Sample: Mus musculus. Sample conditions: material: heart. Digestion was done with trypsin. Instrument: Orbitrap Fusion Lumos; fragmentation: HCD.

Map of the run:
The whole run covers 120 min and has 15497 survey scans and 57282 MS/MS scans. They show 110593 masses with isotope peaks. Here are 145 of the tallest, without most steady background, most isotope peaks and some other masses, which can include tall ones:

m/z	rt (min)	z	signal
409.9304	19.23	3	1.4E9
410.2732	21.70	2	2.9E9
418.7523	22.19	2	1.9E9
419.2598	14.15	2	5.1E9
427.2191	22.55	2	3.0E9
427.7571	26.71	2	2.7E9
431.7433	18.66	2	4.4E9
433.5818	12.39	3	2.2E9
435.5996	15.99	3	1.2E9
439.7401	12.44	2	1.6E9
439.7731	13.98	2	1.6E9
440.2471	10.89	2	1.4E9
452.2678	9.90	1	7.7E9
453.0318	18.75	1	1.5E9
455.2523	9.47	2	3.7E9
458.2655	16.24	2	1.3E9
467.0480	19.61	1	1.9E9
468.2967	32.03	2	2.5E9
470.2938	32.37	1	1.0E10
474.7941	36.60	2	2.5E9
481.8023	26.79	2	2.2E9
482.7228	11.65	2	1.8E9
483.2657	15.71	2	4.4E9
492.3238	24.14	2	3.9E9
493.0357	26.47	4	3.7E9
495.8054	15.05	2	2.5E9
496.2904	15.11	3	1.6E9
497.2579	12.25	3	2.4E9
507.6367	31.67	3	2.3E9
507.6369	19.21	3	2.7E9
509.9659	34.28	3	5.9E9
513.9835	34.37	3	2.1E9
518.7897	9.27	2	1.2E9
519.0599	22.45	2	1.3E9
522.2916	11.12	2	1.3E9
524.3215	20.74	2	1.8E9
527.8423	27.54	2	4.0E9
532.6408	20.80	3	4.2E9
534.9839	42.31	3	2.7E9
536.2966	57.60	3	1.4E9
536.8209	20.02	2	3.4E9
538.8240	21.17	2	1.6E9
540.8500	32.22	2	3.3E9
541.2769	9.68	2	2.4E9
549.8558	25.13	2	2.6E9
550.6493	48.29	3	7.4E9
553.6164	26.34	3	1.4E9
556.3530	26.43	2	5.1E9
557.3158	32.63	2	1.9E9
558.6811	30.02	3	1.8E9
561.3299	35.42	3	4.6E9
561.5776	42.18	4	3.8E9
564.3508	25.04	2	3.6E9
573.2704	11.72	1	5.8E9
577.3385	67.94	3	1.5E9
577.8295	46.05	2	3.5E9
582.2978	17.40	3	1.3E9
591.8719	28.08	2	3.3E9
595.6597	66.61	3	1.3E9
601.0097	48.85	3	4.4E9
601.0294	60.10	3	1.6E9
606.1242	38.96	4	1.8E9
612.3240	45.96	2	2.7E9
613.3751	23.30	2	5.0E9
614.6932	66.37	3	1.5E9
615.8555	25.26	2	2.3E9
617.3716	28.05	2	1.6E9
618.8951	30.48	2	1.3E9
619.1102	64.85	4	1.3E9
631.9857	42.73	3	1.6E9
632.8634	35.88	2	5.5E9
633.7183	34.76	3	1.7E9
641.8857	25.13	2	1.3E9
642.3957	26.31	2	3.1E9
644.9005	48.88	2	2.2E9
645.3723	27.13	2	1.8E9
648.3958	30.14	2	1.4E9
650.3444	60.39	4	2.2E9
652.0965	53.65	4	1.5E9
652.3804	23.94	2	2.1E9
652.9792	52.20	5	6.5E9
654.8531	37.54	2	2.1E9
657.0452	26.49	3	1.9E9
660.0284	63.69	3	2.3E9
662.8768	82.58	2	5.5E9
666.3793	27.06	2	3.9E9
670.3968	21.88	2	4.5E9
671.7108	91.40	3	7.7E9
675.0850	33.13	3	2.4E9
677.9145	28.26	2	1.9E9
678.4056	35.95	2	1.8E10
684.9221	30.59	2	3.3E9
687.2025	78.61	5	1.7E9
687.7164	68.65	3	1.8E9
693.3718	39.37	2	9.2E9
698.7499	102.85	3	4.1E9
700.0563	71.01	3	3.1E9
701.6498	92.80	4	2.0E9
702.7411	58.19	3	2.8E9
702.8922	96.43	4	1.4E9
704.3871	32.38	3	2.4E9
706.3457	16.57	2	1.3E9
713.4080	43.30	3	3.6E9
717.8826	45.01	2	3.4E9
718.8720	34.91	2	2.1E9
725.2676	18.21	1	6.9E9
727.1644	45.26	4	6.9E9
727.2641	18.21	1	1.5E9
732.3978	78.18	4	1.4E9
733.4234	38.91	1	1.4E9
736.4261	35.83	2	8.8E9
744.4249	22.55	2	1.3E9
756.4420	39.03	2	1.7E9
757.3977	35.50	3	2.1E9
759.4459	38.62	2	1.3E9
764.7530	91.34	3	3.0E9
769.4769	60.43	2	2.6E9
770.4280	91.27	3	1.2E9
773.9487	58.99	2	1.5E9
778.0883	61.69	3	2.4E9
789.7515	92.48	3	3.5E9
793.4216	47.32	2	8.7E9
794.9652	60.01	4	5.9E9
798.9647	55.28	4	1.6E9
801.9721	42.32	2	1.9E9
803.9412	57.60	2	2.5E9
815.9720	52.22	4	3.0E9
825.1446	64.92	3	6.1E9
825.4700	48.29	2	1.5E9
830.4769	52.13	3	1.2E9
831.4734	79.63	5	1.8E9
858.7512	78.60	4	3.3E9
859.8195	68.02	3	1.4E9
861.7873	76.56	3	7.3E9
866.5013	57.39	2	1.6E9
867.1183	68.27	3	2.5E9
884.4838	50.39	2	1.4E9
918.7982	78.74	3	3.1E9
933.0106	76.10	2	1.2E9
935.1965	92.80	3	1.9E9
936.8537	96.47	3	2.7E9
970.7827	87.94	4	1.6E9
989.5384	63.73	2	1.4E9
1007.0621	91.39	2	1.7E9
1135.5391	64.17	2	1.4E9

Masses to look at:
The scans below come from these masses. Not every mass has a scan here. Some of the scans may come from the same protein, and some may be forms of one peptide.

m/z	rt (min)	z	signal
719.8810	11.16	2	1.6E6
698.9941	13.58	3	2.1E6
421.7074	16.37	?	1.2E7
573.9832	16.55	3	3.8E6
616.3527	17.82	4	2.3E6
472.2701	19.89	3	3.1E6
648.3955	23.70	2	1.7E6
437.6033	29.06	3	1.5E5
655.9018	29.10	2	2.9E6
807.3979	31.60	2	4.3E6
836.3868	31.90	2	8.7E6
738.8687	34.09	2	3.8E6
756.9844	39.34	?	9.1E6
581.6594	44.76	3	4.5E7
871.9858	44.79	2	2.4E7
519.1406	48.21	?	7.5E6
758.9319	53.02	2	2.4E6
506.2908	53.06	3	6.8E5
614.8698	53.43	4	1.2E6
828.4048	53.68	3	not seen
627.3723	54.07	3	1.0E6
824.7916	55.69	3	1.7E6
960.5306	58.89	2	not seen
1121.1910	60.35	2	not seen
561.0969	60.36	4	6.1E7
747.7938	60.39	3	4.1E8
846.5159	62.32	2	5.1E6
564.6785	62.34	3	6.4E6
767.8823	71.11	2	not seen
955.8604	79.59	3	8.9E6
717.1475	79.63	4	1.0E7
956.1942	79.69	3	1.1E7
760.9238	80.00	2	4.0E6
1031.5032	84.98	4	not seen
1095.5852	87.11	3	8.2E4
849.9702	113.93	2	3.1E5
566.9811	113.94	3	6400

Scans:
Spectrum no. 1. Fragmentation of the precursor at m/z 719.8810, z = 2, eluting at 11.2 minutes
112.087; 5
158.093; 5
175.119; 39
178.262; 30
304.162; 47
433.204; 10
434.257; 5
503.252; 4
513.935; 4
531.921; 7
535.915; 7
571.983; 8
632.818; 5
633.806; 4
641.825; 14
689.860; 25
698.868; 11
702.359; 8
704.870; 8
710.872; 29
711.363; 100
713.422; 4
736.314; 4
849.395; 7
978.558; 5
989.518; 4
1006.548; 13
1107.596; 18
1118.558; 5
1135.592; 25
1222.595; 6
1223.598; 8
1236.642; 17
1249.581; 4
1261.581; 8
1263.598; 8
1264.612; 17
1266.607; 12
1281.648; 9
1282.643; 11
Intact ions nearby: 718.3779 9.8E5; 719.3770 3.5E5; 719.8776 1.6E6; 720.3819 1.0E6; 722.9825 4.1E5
Assignments: 175.119 = y1+, 304.162 = y2+, 433.204 = y3+, 736.314 = y6+, 849.395 = y7+, 503.252 = y8++, 434.257 = b1+, 1006.548 = b6+, 1135.592 = b7+, 632.818 = b8++, 158.093 = y1-NH3+, 989.518 = b6-NH3+, 1118.558 = b7-NH3+, 978.558 = a6+, 1107.596 = a7+, 710.872 = parent-H2O++, 711.363 = parent-NH3++, 112.087 = R-NH3 immonium
Putative IDs:
#1 (tmtpro)-ERISSEEER | almost certain, 99%
Source protein: MICOS complex subunit Mic19 (Chchd3, Q9CRB9)

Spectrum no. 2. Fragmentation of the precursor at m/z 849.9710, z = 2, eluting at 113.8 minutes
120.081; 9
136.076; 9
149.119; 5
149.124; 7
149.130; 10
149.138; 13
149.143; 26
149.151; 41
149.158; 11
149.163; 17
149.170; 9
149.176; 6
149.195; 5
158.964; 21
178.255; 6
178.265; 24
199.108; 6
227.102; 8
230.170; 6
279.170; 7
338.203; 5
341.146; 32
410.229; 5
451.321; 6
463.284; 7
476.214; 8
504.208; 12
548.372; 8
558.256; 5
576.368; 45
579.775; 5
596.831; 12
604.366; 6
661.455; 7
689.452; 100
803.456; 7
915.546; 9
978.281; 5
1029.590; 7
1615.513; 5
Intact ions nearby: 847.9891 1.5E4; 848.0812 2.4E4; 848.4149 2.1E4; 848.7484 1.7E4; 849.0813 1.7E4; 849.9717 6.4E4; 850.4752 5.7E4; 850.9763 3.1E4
Assignments: 279.170 = y2+, 463.284 = b2+, 576.368 = b3+, 689.452 = b4+, 915.546 = b6+, 1029.590 = b7+, 548.372 = a3+, 661.455 = a4+, 341.146 = internal-PEN, 504.208 = internal-PENY, 120.081 = F immonium, 136.076 = Y immonium
Putative IDs:
#1 (tmtpro)-TGLIPENYVEFL | almost certain, 99%
Source protein: Rho GTPase-activating protein 26 (Arhgap26, Q6ZQ82)

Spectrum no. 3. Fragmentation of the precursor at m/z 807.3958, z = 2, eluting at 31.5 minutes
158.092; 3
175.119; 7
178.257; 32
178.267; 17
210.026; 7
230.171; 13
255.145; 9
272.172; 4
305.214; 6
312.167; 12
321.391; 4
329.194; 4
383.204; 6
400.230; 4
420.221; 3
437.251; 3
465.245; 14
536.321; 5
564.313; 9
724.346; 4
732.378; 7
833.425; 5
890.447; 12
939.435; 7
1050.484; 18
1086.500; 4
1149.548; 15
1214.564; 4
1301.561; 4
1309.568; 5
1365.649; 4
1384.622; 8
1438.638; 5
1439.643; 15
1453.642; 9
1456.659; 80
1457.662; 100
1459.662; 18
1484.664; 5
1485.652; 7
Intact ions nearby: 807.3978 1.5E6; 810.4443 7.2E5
Assignments: 175.119 = y1+, 272.172 = y2+, 329.194 = y3+, 400.230 = y4+, 732.378 = y7+, 833.425 = y8+, 890.447 = y9+, 1050.484 = y10+, 1149.548 = y11+, 465.245 = b1+, 564.313 = b2+, 724.346 = b3+, 939.435 = b6+, 1086.500 = b7+, 1214.564 = b8+, 158.092 = y1-NH3+, 255.145 = y2-NH3+, 312.167 = y3-NH3+, 383.204 = y4-NH3+, 437.251 = a1+, 536.321 = a2+, 305.214 = cleaved tag
Putative IDs:
#1 (tmtpro)-C(cam)VC(cam)GTGFQAGPR | almost certain, 99%
Source protein: Latent-transforming growth factor beta-binding protein 4 (Ltbp4, Q8K4G1)

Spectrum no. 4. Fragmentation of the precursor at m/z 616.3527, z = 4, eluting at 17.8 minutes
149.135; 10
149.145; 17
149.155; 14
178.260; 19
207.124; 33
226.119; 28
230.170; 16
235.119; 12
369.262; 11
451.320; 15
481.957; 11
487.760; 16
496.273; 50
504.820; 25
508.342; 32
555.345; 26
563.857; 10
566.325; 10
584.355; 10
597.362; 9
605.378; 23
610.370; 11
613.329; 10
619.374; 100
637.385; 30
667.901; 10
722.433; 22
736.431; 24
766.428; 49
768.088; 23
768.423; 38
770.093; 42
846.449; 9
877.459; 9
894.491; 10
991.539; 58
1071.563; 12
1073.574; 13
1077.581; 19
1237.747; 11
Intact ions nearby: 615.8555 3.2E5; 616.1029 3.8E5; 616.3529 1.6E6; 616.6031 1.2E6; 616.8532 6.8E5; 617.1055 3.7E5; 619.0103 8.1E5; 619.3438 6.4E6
Assignments: 451.320 = y1+, 508.342 = y2+, 637.385 = y3+, 766.428 = y4+, 894.491 = y5+, 991.539 = y6+, 496.273 = y6++, 613.329 = y8++, 369.262 = b1++, 504.820 = b4++, 555.345 = b5++, 1237.747 = b6+, 619.374 = b6++, 667.901 = b7++, 736.431 = b8++, 566.325 = b10+++, 877.459 = y5-NH3+, 487.760 = y6-NH3++, 610.370 = b6-H2O++, 207.124 = internal-PH-CO, 226.119 = internal-QP, 235.119 = internal-PH
Putative IDs:
#1 (tmtpro)-K(tmtpro)AAETQPHPQEEGK(tmtpro) | almost certain, 99%
Source protein: Cardiomyopathy-associated protein 5 (Cmya5, Q70KF4)

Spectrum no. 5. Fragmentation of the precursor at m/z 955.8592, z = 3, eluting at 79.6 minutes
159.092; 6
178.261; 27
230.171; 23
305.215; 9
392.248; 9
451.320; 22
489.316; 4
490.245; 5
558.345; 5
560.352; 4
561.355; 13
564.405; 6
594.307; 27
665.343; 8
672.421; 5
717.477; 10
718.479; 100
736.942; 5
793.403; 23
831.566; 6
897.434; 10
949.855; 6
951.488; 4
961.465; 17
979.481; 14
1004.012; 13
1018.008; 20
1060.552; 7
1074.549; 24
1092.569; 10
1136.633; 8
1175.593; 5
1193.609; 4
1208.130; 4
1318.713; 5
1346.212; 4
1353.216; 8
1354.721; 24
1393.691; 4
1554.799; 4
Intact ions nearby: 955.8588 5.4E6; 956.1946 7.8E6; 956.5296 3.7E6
Assignments: 451.320 = y1+, 564.405 = y2+, 718.479 = y4+, 831.566 = y5+, 672.421 = y9++, 736.942 = y10++, 1136.633 = y17++, 392.248 = b1+, 594.307 = b3+, 665.343 = b4+, 793.403 = b5+, 979.481 = b6+, 1092.569 = b7+, 1193.609 = b8+, 1393.691 = b10+, 897.434 = b13++, 961.465 = b14++, 1018.008 = b15++, 1074.549 = b16++, 1208.130 = b19++, 1175.593 = b8-H2O+, 951.488 = a6+, 949.855 = parent-H2O+++, 159.092 = W immonium, 305.215 = cleaved tag
Putative IDs:
#1 (tmtpro)-SSDAQWLTAEERDQLIPGLK(tmtpro) | almost certain, 99%
Source protein: Pterin-4-alpha-carbinolamine dehydratase 2 (Pcbd2, Q9CZL5)

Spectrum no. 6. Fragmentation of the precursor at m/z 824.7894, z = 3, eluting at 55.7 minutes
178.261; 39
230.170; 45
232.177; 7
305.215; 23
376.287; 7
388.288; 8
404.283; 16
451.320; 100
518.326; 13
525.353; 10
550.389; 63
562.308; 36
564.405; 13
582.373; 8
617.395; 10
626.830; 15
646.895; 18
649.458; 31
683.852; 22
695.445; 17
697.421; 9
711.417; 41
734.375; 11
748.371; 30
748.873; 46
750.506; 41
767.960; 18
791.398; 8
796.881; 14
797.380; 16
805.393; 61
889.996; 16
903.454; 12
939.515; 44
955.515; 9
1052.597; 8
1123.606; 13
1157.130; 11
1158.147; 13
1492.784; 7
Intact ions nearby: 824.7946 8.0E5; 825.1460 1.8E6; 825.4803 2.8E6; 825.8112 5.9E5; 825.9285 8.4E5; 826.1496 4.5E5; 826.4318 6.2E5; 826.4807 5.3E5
Assignments: 451.320 = y1+, 550.389 = y2+, 649.458 = y3+, 750.506 = y4+, 1123.606 = b7+, 562.308 = b7++, 626.830 = b8++, 683.852 = b9++, 748.371 = b10++, 805.393 = b11++, 796.881 = b11-NH3++, 903.454 = b13-H2O++, 305.215 = cleaved tag, 748.873 = b10++ isotope, 797.380 = b11-NH3++ isotope
Putative IDs:
#1 (tmtpro)-RVTFEADENENITVVK(tmtpro) | almost certain, 98%
Source protein: MICOS complex subunit Mic19 (Chchd3, Q9CRB9)
Probably mixed in: (tmtpro)-VNVK(tmtpro)NEEIDEMIK(tmtpro) (3+), giving 518.326 = b2+, 564.405 = y2+, 617.395 = b3+, 695.445 = y3+, 939.515 = y5+, 1052.597 = y6+

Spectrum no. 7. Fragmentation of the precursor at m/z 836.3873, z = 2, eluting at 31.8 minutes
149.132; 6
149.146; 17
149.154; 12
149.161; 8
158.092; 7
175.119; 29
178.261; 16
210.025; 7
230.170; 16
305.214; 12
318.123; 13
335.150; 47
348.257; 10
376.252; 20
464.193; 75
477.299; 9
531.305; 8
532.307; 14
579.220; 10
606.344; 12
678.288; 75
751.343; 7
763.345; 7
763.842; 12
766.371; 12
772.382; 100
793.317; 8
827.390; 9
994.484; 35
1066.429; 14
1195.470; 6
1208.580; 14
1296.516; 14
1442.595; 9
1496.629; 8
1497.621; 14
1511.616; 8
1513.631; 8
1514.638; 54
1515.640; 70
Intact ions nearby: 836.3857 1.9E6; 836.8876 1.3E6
Assignments: 175.119 = y1+, 335.150 = y2+, 464.193 = y3+, 579.220 = y4+, 678.288 = y5+, 793.317 = y6+, 1066.429 = y8+, 1195.470 = y9+, 1296.516 = y10+, 376.252 = b1+, 477.299 = b2+, 606.344 = b3+, 766.371 = b4+, 994.484 = b6+, 1208.580 = b8+, 158.092 = y1-NH3+, 318.123 = y2-NH3+, 348.257 = a1+, 305.214 = cleaved tag
Putative IDs:
#1 (tmtpro)-ATEC(cam)LDVDEC(cam)R | almost certain, 99%
Source protein: Latent-transforming growth factor beta-binding protein 4 (Ltbp4, Q8K4G1)

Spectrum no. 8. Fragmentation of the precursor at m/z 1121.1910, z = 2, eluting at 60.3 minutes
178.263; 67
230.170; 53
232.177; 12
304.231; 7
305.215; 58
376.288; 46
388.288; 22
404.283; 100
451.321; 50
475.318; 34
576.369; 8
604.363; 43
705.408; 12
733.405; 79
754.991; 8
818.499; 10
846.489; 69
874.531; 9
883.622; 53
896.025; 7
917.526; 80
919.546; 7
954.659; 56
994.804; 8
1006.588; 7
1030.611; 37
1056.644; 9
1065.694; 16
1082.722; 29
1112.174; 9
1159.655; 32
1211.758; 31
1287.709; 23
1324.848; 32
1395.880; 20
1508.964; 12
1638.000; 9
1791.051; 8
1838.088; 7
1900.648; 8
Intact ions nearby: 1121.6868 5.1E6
Assignments: 451.321 = y1+, 883.622 = y2+, 954.659 = y3+, 1082.722 = y4+, 1211.758 = y5+, 1324.848 = y6+, 1395.880 = y7+, 1508.964 = y8+, 754.991 = y8++, 1638.000 = y9+, 1838.088 = y11+, 919.546 = y11++, 404.283 = b1+, 475.318 = b2+, 604.363 = b3+, 733.405 = b4+, 846.489 = b5+, 917.526 = b6+, 1030.611 = b7+, 1159.655 = b8+, 1287.709 = b9+, 1791.051 = b11+, 896.025 = b11++, 1065.694 = y4-NH3+, 376.288 = a1+, 576.369 = a3+, 705.408 = a4+, 818.499 = a5+, 1112.174 = parent-H2O++, 305.215 = cleaved tag
Putative IDs:
#1 (tmtpro)-VAEELALEQAK(tmtpro)K(tmtpro) | almost certain, 99%
Source protein: MICOS complex subunit Mic19 (Chchd3, Q9CRB9)

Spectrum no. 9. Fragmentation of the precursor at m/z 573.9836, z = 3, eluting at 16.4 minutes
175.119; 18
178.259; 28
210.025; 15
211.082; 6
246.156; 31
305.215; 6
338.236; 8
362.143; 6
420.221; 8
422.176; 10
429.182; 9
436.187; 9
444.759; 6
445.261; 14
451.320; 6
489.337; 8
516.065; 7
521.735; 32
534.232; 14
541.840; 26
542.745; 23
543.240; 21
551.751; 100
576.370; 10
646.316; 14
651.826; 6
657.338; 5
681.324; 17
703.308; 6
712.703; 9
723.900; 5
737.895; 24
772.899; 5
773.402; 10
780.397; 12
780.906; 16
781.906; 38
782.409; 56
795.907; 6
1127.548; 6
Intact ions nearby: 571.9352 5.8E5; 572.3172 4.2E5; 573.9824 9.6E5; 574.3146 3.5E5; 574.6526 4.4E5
Assignments: 175.119 = y1+, 246.156 = y2+, 646.316 = y6+, 651.826 = y13++, 489.337 = b2+, 576.370 = b3+, 737.895 = b12++, 1127.548 = y11-NH3+, 305.215 = cleaved tag
Putative IDs:
#1 (tmtpro)-LASPGTSRPSSEAR | highly likely, 90%
Source protein: Thioredoxin reductase 3 (Txnrd3, Q99MD6)

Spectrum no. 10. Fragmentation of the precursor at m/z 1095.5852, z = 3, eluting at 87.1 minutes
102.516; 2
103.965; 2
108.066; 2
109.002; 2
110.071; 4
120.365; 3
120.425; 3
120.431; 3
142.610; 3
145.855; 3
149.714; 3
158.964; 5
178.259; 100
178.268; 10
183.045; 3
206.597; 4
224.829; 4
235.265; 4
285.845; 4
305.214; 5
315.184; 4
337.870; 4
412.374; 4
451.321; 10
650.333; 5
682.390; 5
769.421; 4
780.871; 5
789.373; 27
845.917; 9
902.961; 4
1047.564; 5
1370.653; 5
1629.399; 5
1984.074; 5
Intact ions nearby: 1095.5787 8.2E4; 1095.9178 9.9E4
Assignments: 451.321 = y1+, 682.390 = y3+, 769.421 = y4+, 1047.564 = b7+, 650.333 = b9++, 789.373 = b11++, 845.917 = b12++, 110.071 = H immonium, 305.214 = cleaved tag
Putative IDs:
#1 (tmtpro)-LLQDDSAHDYDLIIIGGGSGGLSC(cam)AK(tmtpro) at M+1 | highly likely, 90%
Source protein: Thioredoxin reductase 3 (Txnrd3, Q99MD6)

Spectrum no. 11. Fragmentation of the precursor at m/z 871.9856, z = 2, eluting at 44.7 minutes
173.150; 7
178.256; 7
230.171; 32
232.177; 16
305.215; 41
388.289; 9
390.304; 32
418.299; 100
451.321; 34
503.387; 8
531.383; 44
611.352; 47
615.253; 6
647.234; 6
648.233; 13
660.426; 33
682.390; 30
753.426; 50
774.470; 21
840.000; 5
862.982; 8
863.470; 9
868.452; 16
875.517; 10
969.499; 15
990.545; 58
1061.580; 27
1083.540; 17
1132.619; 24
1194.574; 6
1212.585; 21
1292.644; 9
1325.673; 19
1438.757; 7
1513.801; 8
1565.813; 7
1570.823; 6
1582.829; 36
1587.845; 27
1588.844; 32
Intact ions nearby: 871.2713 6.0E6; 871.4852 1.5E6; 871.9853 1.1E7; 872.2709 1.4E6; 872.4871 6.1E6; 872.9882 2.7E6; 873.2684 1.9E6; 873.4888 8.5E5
Assignments: 451.321 = y1+, 611.352 = y2+, 682.390 = y3+, 753.426 = y4+, 868.452 = y5+, 969.499 = y6+, 1083.540 = y7+, 1212.585 = y8+, 1325.673 = y9+, 418.299 = b1+, 531.383 = b2+, 660.426 = b3+, 774.470 = b4+, 875.517 = b5+, 990.545 = b6+, 1061.580 = b7+, 1132.619 = b8+, 1292.644 = b9+, 1194.574 = y8-H2O+, 390.304 = a1+, 503.387 = a2+, 862.982 = parent-H2O++, 863.470 = parent-NH3++, 305.215 = cleaved tag
Putative IDs:
#1 (tmtpro)-LIENTDAAC(cam)K(tmtpro) | almost certain, 99%
Source protein: Glutathione S-transferase kappa 1 (Gstk1, Q9DCM2)

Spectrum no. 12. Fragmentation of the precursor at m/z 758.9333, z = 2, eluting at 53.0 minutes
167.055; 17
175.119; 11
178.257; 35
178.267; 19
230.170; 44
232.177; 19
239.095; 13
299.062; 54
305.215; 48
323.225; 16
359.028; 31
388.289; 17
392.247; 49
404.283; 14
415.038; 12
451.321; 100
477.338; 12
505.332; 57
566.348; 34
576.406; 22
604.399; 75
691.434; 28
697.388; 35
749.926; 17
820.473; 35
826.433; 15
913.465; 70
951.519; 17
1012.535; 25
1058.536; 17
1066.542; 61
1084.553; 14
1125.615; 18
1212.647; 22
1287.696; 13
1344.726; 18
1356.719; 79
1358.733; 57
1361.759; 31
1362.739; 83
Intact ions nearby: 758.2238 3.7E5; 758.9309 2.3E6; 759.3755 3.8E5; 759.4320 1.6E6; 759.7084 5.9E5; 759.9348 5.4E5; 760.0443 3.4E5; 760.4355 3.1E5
Assignments: 451.321 = y1+, 566.348 = y2+, 697.388 = y3+, 826.433 = y4+, 913.465 = y5+, 1012.535 = y6+, 1125.615 = y7+, 392.247 = b1+, 505.332 = b2+, 604.399 = b3+, 691.434 = b4+, 820.473 = b5+, 951.519 = b6+, 1066.542 = b7+, 477.338 = a2+, 576.406 = a3+, 749.926 = parent-H2O++, 305.215 = cleaved tag
Putative IDs:
#1 (tmtpro)-SLVSEMDK(tmtpro) | almost certain, 99%
Source protein: Cardiomyopathy-associated protein 5 (Cmya5, Q70KF4)

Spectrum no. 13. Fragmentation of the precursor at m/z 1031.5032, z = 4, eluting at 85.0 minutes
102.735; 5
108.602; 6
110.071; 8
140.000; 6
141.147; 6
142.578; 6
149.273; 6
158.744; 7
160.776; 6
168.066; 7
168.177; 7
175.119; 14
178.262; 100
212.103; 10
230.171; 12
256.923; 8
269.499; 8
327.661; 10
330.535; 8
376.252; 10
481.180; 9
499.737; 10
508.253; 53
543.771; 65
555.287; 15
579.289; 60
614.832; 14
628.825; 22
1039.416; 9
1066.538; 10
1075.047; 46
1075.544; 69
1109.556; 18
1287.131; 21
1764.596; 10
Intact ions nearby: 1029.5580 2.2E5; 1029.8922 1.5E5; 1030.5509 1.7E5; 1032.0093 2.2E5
Assignments: 175.119 = y1+, 1109.556 = y8+, 555.287 = y8++, 1075.047 = y18++, 1287.131 = y22++, 376.252 = b1+, 508.253 = b6++, 543.771 = b7++, 579.289 = b8++, 628.825 = b9++, 1066.538 = y18-NH3++, 499.737 = b6-NH3++, 110.071 = H immonium, 1075.544 = y18++ isotope
Putative IDs:
#1 (tmtpro)-ALC(cam)NHDAAVMYPN(deam)PDPLETQSGVLDFYGQRPWR | more likely than not, 65%
#2 (tmtpro)-ALC(cam)NHDAAVMYPNPDPLETQ(deam)SGVLDFYGQRPWR | less likely, 15%
#3 (tmtpro)-ALC(cam)NHDAAVMYPNPDPLETQSGVLDFYGQRPWR at M+1 | less likely, 10%
The 1 Da shift has two readings: isotope or deamidation.
Source protein: Trafficking protein particle complex subunit 11 (Trappc11, B2RXC1)

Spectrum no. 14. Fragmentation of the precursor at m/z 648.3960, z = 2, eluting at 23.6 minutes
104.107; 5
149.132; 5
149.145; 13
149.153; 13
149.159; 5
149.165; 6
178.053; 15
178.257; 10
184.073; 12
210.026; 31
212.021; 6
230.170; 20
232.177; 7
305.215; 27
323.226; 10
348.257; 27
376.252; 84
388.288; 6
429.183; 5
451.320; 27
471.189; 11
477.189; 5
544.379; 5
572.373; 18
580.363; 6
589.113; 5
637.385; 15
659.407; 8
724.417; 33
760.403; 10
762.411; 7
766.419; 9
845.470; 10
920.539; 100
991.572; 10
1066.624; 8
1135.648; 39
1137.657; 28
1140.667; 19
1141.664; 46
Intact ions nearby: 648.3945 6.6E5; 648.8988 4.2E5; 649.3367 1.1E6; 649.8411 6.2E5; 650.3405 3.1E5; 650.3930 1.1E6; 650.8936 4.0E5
Assignments: 451.320 = y1+, 580.363 = y2+, 637.385 = y3+, 724.417 = y4+, 920.539 = y6+, 376.252 = b1+, 572.373 = b3+, 659.407 = b4+, 845.470 = b6+, 348.257 = a1+, 544.379 = a3+, 305.215 = cleaved tag
Putative IDs:
#1 (tmtpro)-APVSGEK(tmtpro) | almost certain, 99%
Source protein: Cardiomyopathy-associated protein 5 (Cmya5, Q70KF4)

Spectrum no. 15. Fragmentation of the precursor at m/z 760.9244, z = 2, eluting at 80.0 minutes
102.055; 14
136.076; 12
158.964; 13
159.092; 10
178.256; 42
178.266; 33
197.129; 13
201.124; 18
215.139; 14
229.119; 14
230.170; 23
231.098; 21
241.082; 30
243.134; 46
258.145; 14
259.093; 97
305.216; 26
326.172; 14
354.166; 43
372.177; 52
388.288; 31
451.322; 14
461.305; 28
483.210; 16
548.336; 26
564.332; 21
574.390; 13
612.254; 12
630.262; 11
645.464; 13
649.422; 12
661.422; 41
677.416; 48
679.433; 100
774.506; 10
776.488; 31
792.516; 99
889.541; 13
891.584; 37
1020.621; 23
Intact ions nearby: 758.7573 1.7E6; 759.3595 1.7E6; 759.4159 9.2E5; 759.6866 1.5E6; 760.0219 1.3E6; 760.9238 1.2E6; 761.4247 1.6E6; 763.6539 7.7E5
Assignments: 679.433 = y3+, 792.516 = y4+, 891.584 = y5+, 1020.621 = y6+, 259.093 = b2+, 372.177 = b3+, 630.262 = b5+, 229.119 = y2-H2O+, 661.422 = y3-H2O+, 774.506 = y4-H2O+, 241.082 = b2-H2O+, 354.166 = b3-H2O+, 483.210 = b4-H2O+, 612.254 = b5-H2O+, 102.055 = a1+, 231.098 = a2+, 215.139 = internal-EL-CO, 243.134 = internal-EL, 548.336 = internal-K(tmtpro)D, 645.464 = internal-VIK(tmtpro), 305.216 = cleaved tag
Putative IDs:
#1 EELEEVIK(tmtpro)DI | almost certain, 99%
Source protein: Proteasome subunit alpha type-5 (Psma5, Q9Z2U1)

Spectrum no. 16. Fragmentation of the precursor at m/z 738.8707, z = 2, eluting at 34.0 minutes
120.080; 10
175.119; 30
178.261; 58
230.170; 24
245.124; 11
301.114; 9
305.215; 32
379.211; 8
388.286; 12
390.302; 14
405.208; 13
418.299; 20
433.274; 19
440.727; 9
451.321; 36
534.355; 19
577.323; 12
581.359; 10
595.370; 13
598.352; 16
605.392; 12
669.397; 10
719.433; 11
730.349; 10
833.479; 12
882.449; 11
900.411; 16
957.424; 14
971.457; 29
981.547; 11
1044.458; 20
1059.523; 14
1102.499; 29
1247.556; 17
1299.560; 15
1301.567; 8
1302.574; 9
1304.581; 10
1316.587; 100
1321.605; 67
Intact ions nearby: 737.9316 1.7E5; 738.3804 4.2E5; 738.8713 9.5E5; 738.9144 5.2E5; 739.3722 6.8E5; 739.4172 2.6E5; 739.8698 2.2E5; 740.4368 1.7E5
Assignments: 175.119 = y1+, 957.424 = y8+, 1044.458 = y9+, 433.274 = b1+, 577.323 = b3+, 900.411 = b5+, 971.457 = b6+, 1102.499 = b7+, 245.124 = y2-NH3+, 730.349 = parent-NH3++, 305.215 = cleaved tag
Putative IDs:
#1 (tmtpro)-QSGYC(cam)AMISR | almost certain, 99%
Source protein: Complex I intermediate-associated protein 30, mitochondrial (Ndufaf1, Q9CWX2)

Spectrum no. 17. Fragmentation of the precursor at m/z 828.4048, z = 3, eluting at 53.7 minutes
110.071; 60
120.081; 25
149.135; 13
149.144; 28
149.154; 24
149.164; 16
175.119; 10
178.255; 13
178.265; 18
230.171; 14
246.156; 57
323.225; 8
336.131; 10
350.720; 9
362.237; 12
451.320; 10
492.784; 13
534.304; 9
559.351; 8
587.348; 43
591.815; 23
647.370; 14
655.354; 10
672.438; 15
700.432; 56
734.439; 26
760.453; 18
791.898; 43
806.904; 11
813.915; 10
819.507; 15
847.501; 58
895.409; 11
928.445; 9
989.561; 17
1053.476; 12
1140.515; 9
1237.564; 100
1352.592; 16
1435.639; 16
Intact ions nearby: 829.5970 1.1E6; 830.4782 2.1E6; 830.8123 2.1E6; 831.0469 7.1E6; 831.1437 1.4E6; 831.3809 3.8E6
Assignments: 175.119 = y1+, 246.156 = y2+, 895.409 = y7+, 1053.476 = y9+, 1140.515 = y10+, 1237.564 = y11+, 1352.592 = y12+, 362.237 = b1+, 587.348 = b3+, 700.432 = b4+, 847.501 = b5+, 492.784 = b6++, 559.351 = a3+, 672.438 = a4+, 819.507 = a5+, 110.071 = H immonium, 120.081 = F immonium
Putative IDs:
#1 (tmtpro)-GPQLFHM(ox)DPSGTFVQC(cam)DAR | highly likely, 90%
Source protein: Proteasome subunit alpha type-5 (Psma5, Q9Z2U1)

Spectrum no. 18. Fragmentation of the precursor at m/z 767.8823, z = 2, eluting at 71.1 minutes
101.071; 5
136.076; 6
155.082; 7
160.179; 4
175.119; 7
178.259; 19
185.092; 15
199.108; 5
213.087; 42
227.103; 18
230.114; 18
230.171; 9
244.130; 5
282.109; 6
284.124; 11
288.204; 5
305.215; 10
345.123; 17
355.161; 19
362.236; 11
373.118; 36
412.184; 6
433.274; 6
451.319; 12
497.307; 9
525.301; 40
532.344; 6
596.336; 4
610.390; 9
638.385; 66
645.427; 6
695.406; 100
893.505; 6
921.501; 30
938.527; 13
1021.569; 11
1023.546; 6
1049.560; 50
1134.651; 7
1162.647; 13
Assignments: none
Putative IDs: unknown

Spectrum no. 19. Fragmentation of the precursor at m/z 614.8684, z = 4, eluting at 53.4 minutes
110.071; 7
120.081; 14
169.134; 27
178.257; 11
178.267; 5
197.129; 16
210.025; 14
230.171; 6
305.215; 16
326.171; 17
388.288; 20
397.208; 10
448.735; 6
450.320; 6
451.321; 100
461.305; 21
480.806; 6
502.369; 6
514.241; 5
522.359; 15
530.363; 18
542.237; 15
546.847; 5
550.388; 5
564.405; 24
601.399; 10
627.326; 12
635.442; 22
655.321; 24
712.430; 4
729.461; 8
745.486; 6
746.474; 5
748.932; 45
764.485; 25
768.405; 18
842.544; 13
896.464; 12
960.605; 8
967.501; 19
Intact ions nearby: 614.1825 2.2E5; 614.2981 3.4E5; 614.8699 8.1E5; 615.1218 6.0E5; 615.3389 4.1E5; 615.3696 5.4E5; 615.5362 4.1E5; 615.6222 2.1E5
Assignments: 451.321 = y1+, 564.405 = y2+, 635.442 = y3+, 764.485 = y4+, 960.605 = y6+, 480.806 = y6++, 745.486 = y8++, 542.237 = b4+, 655.321 = b5+, 768.405 = b6+, 896.464 = b7+, 448.735 = b7++, 967.501 = b8+, 748.932 = b10++, 746.474 = y4-H2O+, 514.241 = a4+, 627.326 = a5+, 169.134 = internal-PV-CO, 197.129 = internal-PV, 326.171 = internal-PVE, 397.208 = internal-PVEA, 502.369 = internal-PK(tmtpro)-CO, 530.363 = internal-PK(tmtpro), 601.399 = internal-APK(tmtpro), 729.461 = internal-QAPK(tmtpro), 110.071 = H immonium, 120.081 = F immonium, 305.215 = cleaved tag
Putative IDs:
#1 FQEHIIQAPK(tmtpro)PVEAIK(tmtpro) | almost certain, 99%
Source protein: Cysteine and histidine-rich domain-containing protein 1 (Chordc1, Q9D1P4)

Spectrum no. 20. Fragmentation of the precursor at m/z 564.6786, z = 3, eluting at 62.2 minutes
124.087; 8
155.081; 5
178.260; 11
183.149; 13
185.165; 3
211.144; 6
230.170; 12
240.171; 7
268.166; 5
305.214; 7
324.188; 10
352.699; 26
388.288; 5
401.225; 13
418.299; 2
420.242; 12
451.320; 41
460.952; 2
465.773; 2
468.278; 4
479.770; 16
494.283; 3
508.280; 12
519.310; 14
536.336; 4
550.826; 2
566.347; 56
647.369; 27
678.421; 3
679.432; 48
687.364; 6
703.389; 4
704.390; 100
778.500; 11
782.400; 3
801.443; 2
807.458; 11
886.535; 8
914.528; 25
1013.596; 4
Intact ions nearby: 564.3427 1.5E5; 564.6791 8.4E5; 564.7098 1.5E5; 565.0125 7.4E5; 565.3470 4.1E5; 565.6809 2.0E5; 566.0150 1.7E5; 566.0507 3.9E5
Assignments: 451.320 = y1+, 566.347 = y2+, 679.432 = y3+, 778.500 = y4+, 420.242 = b1+, 519.310 = b2+, 647.369 = b3+, 704.390 = b4+, 801.443 = b5+, 914.528 = b6+, 1013.596 = b7+, 687.364 = b4-NH3+, 886.535 = a6+, 155.081 = internal-GP, 183.149 = internal-PL-CO, 211.144 = internal-PL, 268.166 = internal-GPL, 305.214 = cleaved tag
Putative IDs:
#1 (tmtpro)-DVQGPLVLDK(tmtpro) | almost certain, 99%
Source protein: Complex I intermediate-associated protein 30, mitochondrial (Ndufaf1, Q9CWX2)

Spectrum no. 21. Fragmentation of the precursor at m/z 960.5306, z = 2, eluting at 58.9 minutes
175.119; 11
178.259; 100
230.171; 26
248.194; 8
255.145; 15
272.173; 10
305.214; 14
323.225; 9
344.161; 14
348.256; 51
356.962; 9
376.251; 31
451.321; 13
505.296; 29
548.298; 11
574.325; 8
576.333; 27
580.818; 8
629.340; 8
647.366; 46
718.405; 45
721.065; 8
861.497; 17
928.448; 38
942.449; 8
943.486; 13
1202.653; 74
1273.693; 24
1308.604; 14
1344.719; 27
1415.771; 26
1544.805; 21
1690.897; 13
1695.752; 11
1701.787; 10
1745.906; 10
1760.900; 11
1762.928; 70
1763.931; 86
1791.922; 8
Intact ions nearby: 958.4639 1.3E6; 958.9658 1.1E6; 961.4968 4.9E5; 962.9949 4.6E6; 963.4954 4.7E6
Assignments: 175.119 = y1+, 272.173 = y2+, 629.340 = y6+, 1202.653 = y11+, 1273.693 = y12+, 1344.719 = y13+, 1415.771 = y14+, 1544.805 = y15+, 376.251 = b1+, 505.296 = b2+, 576.333 = b3+, 647.366 = b4+, 718.405 = b5+, 255.145 = y2-NH3+, 348.256 = a1+, 574.325 = internal-PYTVL, 305.214 = cleaved tag
Putative IDs:
#1 (tmtpro)-AEAAAPYTVLAQSAPR | almost certain, 99%
Source protein: Latent-transforming growth factor beta-binding protein 4 (Ltbp4, Q8K4G1)

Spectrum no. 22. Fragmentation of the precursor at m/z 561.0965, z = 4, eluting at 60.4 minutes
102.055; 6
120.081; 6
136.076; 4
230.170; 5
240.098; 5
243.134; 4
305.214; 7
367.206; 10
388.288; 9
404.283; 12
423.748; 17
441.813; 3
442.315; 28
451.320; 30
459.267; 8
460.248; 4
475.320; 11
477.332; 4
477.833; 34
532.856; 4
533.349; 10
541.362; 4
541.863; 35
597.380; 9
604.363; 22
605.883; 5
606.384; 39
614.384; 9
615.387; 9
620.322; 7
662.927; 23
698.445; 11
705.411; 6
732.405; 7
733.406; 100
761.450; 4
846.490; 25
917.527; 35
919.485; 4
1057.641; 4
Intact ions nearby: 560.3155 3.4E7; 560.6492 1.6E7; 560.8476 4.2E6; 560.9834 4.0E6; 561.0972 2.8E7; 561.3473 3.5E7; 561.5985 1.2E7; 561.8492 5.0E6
Same neutral mass as scan 8, in a different charge state and at about the same time. The peaks in common include that scan's b1+, b2+, b3+, b4+, b5+, b6+ and y1+.
Assignments: 451.320 = y1+, 442.315 = y2++, 477.833 = y3++, 541.863 = y4++, 606.384 = y5++, 662.927 = y6++, 698.445 = y7++, 404.283 = b1+, 475.320 = b2+, 604.363 = b3+, 733.406 = b4+, 846.490 = b5+, 917.527 = b6+, 533.349 = y4-NH3++, 597.380 = y5-H2O++, 705.411 = a4+, 243.134 = internal-EL, 761.450 = internal-EQAK(tmtpro), 102.055 = E immonium, 305.214 = cleaved tag
Putative IDs:
#1 (tmtpro)-VAEELALEQAK(tmtpro)K(tmtpro) | almost certain, 99%
Source protein: MICOS complex subunit Mic19 (Chchd3, Q9CRB9)

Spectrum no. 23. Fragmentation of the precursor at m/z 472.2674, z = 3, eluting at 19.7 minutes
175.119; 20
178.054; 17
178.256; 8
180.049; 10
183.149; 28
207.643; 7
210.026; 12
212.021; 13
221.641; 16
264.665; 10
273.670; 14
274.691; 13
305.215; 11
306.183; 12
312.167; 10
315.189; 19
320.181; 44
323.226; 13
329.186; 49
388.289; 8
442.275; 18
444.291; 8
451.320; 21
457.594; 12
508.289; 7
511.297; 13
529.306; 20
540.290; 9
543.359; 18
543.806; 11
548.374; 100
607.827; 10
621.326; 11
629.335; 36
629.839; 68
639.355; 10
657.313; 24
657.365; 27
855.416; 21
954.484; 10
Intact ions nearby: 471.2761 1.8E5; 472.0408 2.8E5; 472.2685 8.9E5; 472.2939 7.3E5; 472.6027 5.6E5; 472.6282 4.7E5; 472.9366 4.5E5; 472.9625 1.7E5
Assignments: 175.119 = y1+, 657.313 = y6+, 855.416 = y8+, 954.484 = y9+, 508.289 = b6++, 543.806 = b7++, 312.167 = y3-NH3+, 543.359 = b2-NH3+, 305.215 = cleaved tag
Putative IDs:
#1 (tmtpro)-RVPTPC(cam)APGR | almost certain, 99%
Source protein: Latent-transforming growth factor beta-binding protein 4 (Ltbp4, Q8K4G1)

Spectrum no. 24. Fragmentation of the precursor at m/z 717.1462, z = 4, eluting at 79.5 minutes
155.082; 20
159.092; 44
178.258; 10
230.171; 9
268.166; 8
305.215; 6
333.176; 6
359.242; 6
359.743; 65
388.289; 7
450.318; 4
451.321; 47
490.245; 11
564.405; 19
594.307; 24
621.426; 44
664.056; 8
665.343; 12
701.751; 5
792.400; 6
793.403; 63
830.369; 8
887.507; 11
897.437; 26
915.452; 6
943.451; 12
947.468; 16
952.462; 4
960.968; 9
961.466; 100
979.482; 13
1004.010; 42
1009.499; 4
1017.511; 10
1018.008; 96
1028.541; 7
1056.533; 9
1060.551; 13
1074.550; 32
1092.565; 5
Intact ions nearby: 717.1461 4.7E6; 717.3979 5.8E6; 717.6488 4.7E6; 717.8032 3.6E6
The same neutral mass as scan 5, in a different charge state and at about the same time. Recurring here: that scan's b6+, b7+, b13++, b14++, b15++, b16++, y1+ and y2+.
Assignments: 451.321 = y1+, 564.405 = y2+, 621.426 = y3+, 359.743 = y4++, 887.507 = y13++, 594.307 = b3+, 665.343 = b4+, 793.403 = b5+, 979.482 = b6+, 1092.565 = b7+, 897.437 = b13++, 961.466 = b14++, 1018.008 = b15++, 1074.550 = b16++, 952.462 = b14-H2O++, 1009.499 = b15-NH3++, 155.082 = internal-PG, 268.166 = internal-IPG, 159.092 = W immonium, 305.215 = cleaved tag
Putative IDs:
#1 (tmtpro)-SSDAQWLTAEERDQLIPGLK(tmtpro) | almost certain, 99%
Source protein: Pterin-4-alpha-carbinolamine dehydratase 2 (Pcbd2, Q9CZL5)

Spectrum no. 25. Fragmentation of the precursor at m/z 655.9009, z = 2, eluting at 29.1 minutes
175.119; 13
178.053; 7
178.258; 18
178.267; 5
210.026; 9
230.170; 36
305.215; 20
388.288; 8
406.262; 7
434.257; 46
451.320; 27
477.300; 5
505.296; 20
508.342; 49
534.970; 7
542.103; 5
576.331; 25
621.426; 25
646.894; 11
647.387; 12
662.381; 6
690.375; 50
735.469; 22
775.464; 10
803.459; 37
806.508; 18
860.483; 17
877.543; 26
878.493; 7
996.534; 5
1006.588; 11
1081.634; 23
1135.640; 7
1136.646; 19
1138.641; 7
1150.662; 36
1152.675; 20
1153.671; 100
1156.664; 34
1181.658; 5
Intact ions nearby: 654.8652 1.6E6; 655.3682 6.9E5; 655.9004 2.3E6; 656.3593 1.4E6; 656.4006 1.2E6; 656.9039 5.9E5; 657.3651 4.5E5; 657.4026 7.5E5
Assignments: 451.320 = y1+, 508.342 = y2+, 621.426 = y3+, 735.469 = y4+, 806.508 = y5+, 877.543 = y6+, 434.257 = b1+, 505.296 = b2+, 576.331 = b3+, 690.375 = b4+, 803.459 = b5+, 860.483 = b6+, 406.262 = a1+, 477.300 = a2+, 662.381 = a4+, 775.464 = a5+, 646.894 = parent-H2O++, 647.387 = parent-NH3++, 305.215 = cleaved tag
Putative IDs:
#1 (tmtpro)-EAANLGK(tmtpro) | almost certain, 99%
Source protein: Thioredoxin reductase 3 (Txnrd3, Q99MD6)

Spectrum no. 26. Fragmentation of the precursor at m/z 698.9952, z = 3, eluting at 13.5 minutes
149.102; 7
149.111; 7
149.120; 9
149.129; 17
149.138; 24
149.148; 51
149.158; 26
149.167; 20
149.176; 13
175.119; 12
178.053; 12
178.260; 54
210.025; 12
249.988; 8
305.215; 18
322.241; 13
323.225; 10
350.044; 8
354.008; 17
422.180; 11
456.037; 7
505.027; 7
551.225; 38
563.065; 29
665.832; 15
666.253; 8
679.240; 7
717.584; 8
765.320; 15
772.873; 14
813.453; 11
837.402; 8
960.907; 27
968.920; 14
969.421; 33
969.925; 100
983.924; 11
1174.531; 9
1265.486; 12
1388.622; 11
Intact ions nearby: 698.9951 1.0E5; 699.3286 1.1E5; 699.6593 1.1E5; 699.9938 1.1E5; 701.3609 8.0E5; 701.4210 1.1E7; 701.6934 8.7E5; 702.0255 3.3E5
Assignments: 175.119 = y1+, 422.180 = y3+, 551.225 = y4+, 666.253 = y5+, 765.320 = y6+, 1265.486 = y10+, 665.832 = b10++, 772.873 = b12++, 837.402 = b13++, 813.453 = b6-NH3+, 305.215 = cleaved tag
Putative IDs:
#1 (tmtpro)-SRGPGAPC(cam)QDVDEC(cam)SR | highly likely, 90%
Source protein: Latent-transforming growth factor beta-binding protein 4 (Ltbp4, Q8K4G1)

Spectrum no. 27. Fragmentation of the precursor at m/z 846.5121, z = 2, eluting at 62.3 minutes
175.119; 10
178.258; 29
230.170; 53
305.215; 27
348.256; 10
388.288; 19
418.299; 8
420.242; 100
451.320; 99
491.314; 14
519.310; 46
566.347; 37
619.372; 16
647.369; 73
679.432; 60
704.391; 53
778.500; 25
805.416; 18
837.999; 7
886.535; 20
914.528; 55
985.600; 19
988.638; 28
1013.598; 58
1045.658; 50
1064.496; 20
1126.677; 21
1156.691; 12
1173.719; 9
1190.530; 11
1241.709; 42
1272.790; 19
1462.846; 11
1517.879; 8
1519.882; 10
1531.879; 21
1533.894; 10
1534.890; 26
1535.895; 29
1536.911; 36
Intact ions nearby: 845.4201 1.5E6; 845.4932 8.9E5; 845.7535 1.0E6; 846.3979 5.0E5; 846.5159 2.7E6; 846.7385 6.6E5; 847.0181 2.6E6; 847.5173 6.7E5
The same neutral mass as scan 20, at another charge and at about the same time. Shared peaks include that scan's b3+, b4+, b6+, b7+, y1+, y2+, y3+ and y4+.
Assignments: 451.320 = y1+, 566.347 = y2+, 679.432 = y3+, 778.500 = y4+, 988.638 = y6+, 1045.658 = y7+, 1173.719 = y8+, 1272.790 = y9+, 420.242 = b1+, 519.310 = b2+, 647.369 = b3+, 704.391 = b4+, 914.528 = b6+, 1013.598 = b7+, 1126.677 = b8+, 1241.709 = b9+, 1156.691 = y8-NH3+, 491.314 = a2+, 619.372 = a3+, 886.535 = a6+, 985.600 = a7+, 837.999 = parent-NH3++, 305.215 = cleaved tag
Putative IDs:
#1 (tmtpro)-DVQGPLVLDK(tmtpro) | almost certain, 99%
Source protein: Complex I intermediate-associated protein 30, mitochondrial (Ndufaf1, Q9CWX2)

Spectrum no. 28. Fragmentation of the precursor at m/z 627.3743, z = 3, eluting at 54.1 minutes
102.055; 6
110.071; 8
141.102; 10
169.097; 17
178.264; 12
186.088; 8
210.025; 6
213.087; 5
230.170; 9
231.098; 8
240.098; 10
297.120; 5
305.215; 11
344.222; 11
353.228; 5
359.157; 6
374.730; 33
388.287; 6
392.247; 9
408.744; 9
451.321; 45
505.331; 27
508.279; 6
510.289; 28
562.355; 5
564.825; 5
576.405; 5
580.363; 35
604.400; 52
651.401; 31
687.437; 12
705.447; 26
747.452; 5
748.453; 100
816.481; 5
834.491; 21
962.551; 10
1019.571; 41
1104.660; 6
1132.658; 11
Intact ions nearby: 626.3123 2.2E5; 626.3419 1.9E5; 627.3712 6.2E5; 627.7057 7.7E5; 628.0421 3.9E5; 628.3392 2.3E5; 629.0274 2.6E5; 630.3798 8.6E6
Assignments: 451.321 = y1+, 580.363 = y2+, 651.401 = y3+, 748.453 = y4+, 374.730 = y4++, 392.247 = b1+, 505.331 = b2+, 604.400 = b3+, 705.447 = b4+, 834.491 = b5+, 962.551 = b6+, 1019.571 = b7+, 1132.658 = b8+, 562.355 = y2-H2O+, 687.437 = b4-H2O+, 816.481 = b5-H2O+, 576.405 = a3+, 1104.660 = a8+, 141.102 = internal-PA-CO, 169.097 = internal-PA, 186.088 = internal-QG, 213.087 = internal-TE-H2O, 231.098 = internal-TE, 359.157 = internal-TEQ, 102.055 = E immonium, 305.215 = cleaved tag
Putative IDs:
#1 (tmtpro)-SLVTEQGLPAEK(tmtpro) | almost certain, 99%
Source protein: Cardiomyopathy-associated protein 5 (Cmya5, Q70KF4)

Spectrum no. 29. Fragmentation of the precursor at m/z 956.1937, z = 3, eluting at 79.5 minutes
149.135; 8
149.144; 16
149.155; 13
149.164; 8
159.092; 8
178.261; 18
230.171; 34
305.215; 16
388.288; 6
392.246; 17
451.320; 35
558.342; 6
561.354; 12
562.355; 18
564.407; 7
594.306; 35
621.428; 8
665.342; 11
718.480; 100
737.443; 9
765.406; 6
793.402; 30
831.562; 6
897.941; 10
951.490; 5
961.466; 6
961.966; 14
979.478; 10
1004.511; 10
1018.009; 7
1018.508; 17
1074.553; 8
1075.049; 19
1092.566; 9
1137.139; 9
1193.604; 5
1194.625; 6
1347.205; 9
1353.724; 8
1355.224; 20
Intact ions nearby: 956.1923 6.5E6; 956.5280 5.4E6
Assignments: 451.320 = y1+, 564.407 = y2+, 621.428 = y3+, 718.480 = y4+, 831.562 = y5+, 392.246 = b1+, 594.306 = b3+, 665.342 = b4+, 793.402 = b5+, 979.478 = b6+, 1092.566 = b7+, 1193.604 = b8+, 961.466 = b14++, 1018.009 = b15++, 1074.553 = b16++, 765.406 = a5+, 951.490 = a6+, 159.092 = W immonium, 305.215 = cleaved tag, 961.966 = b14++ isotope, 1018.508 = b15++ isotope, 1075.049 = b16++ isotope
Putative IDs:
#1 (tmtpro)-SSDAQWLTAEERDQLIPGLK(tmtpro) at M+1 | highly likely, 90%
Source protein: Pterin-4-alpha-carbinolamine dehydratase 2 (Pcbd2, Q9CZL5)

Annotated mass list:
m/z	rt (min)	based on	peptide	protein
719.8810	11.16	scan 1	(tmtpro)-ERISSEEER	Chchd3
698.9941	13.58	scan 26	(tmtpro)-SRGPGAPC(cam)QDVDEC(cam)SR	Ltbp4
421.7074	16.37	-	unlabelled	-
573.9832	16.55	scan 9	(tmtpro)-LASPGTSRPSSEAR	Txnrd3
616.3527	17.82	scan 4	(tmtpro)-K(tmtpro)AAETQPHPQEEGK(tmtpro)	Cmya5
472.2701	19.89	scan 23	(tmtpro)-RVPTPC(cam)APGR	Ltbp4
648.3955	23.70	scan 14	(tmtpro)-APVSGEK(tmtpro)	Cmya5
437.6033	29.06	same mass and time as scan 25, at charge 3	(tmtpro)-EAANLGK(tmtpro)	Txnrd3
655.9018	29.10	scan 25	(tmtpro)-EAANLGK(tmtpro)	Txnrd3
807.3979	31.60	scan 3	(tmtpro)-C(cam)VC(cam)GTGFQAGPR	Ltbp4
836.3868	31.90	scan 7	(tmtpro)-ATEC(cam)LDVDEC(cam)R	Ltbp4
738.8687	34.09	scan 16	(tmtpro)-QSGYC(cam)AMISR	Ndufaf1
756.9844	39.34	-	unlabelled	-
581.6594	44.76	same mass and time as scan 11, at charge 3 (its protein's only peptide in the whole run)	(tmtpro)-LIENTDAAC(cam)K(tmtpro)	Gstk1 (rests on one peptide)
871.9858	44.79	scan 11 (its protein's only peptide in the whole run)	(tmtpro)-LIENTDAAC(cam)K(tmtpro)	Gstk1 (rests on one peptide)
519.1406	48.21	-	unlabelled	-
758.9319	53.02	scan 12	(tmtpro)-SLVSEMDK(tmtpro)	Cmya5
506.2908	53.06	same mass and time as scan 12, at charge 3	(tmtpro)-SLVSEMDK(tmtpro)	Cmya5
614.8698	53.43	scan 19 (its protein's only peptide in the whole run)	FQEHIIQAPK(tmtpro)PVEAIK(tmtpro)	Chordc1 (rests on one peptide)
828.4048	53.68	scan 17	(tmtpro)-GPQLFHM(ox)DPSGTFVQC(cam)DAR	Psma5
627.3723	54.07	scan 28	(tmtpro)-SLVTEQGLPAEK(tmtpro)	Cmya5
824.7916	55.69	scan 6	(tmtpro)-RVTFEADENENITVVK(tmtpro)	Chchd3
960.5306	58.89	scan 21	(tmtpro)-AEAAAPYTVLAQSAPR	Ltbp4
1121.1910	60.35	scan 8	(tmtpro)-VAEELALEQAK(tmtpro)K(tmtpro)	Chchd3
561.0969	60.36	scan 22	(tmtpro)-VAEELALEQAK(tmtpro)K(tmtpro)	Chchd3
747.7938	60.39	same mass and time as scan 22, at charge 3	(tmtpro)-VAEELALEQAK(tmtpro)K(tmtpro)	Chchd3
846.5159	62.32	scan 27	(tmtpro)-DVQGPLVLDK(tmtpro)	Ndufaf1
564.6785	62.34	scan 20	(tmtpro)-DVQGPLVLDK(tmtpro)	Ndufaf1
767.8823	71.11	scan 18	unlabelled	-
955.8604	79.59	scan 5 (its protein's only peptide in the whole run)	(tmtpro)-SSDAQWLTAEERDQLIPGLK(tmtpro)	Pcbd2 (rests on one peptide)
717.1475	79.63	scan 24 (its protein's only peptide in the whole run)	(tmtpro)-SSDAQWLTAEERDQLIPGLK(tmtpro)	Pcbd2 (rests on one peptide)
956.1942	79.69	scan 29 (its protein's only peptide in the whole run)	(tmtpro)-SSDAQWLTAEERDQLIPGLK(tmtpro) at M+1	Pcbd2 (rests on one peptide)
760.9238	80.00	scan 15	EELEEVIK(tmtpro)DI	Psma5
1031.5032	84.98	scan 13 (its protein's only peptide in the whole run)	(tmtpro)-ALC(cam)NHDAAVMYPN(deam)PDPLETQSGVLDFYGQRPWR (uncertain)	Trappc11 (rests on one peptide)
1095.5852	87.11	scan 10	(tmtpro)-LLQDDSAHDYDLIIIGGGSGGLSC(cam)AK(tmtpro) at M+1	Txnrd3
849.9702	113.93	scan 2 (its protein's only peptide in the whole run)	(tmtpro)-TGLIPENYVEFL	Arhgap26 (rests on one peptide)
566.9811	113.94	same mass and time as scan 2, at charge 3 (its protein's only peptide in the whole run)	(tmtpro)-TGLIPENYVEFL	Arhgap26 (rests on one peptide)

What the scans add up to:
- Scans 1, 6, 8 and 22: 3 peptides of MICOS complex subunit Mic19 (Chchd3, Q9CRB9). These scans cover residues 9-24, 66-77 and 109-117 of its 227 residues.
- Scans 3, 7, 21, 23 and 26: 5 peptides of Latent-transforming growth factor beta-binding protein 4 (Ltbp4, Q8K4G1). These scans cover residues 260-275, 636-645, 655-677 and 786-801 of its 1666 residues.
- Scans 4, 12, 14 and 28: 4 peptides of Cardiomyopathy-associated protein 5 (Cmya5, Q70KF4). These scans cover residues 1889-1895, 1956-1967, 2385-2398 and 3188-3195 of its 3739 residues.
- Scans 9, 10 and 25: 3 peptides of Thioredoxin reductase 3 (Txnrd3, Q99MD6). These scans cover residues 48-61 and 157-189 of its 652 residues.
- Scans 15 and 17: 2 peptides of Proteasome subunit alpha type-5 (Psma5, Q9Z2U1). These scans cover residues 150-168 and 232-241 of its 241 residues.
- Scans 16, 20 and 27: 2 peptides of Complex I intermediate-associated protein 30, mitochondrial (Ndufaf1, Q9CWX2). These scans cover residues 180-189 and 270-279 of its 328 residues.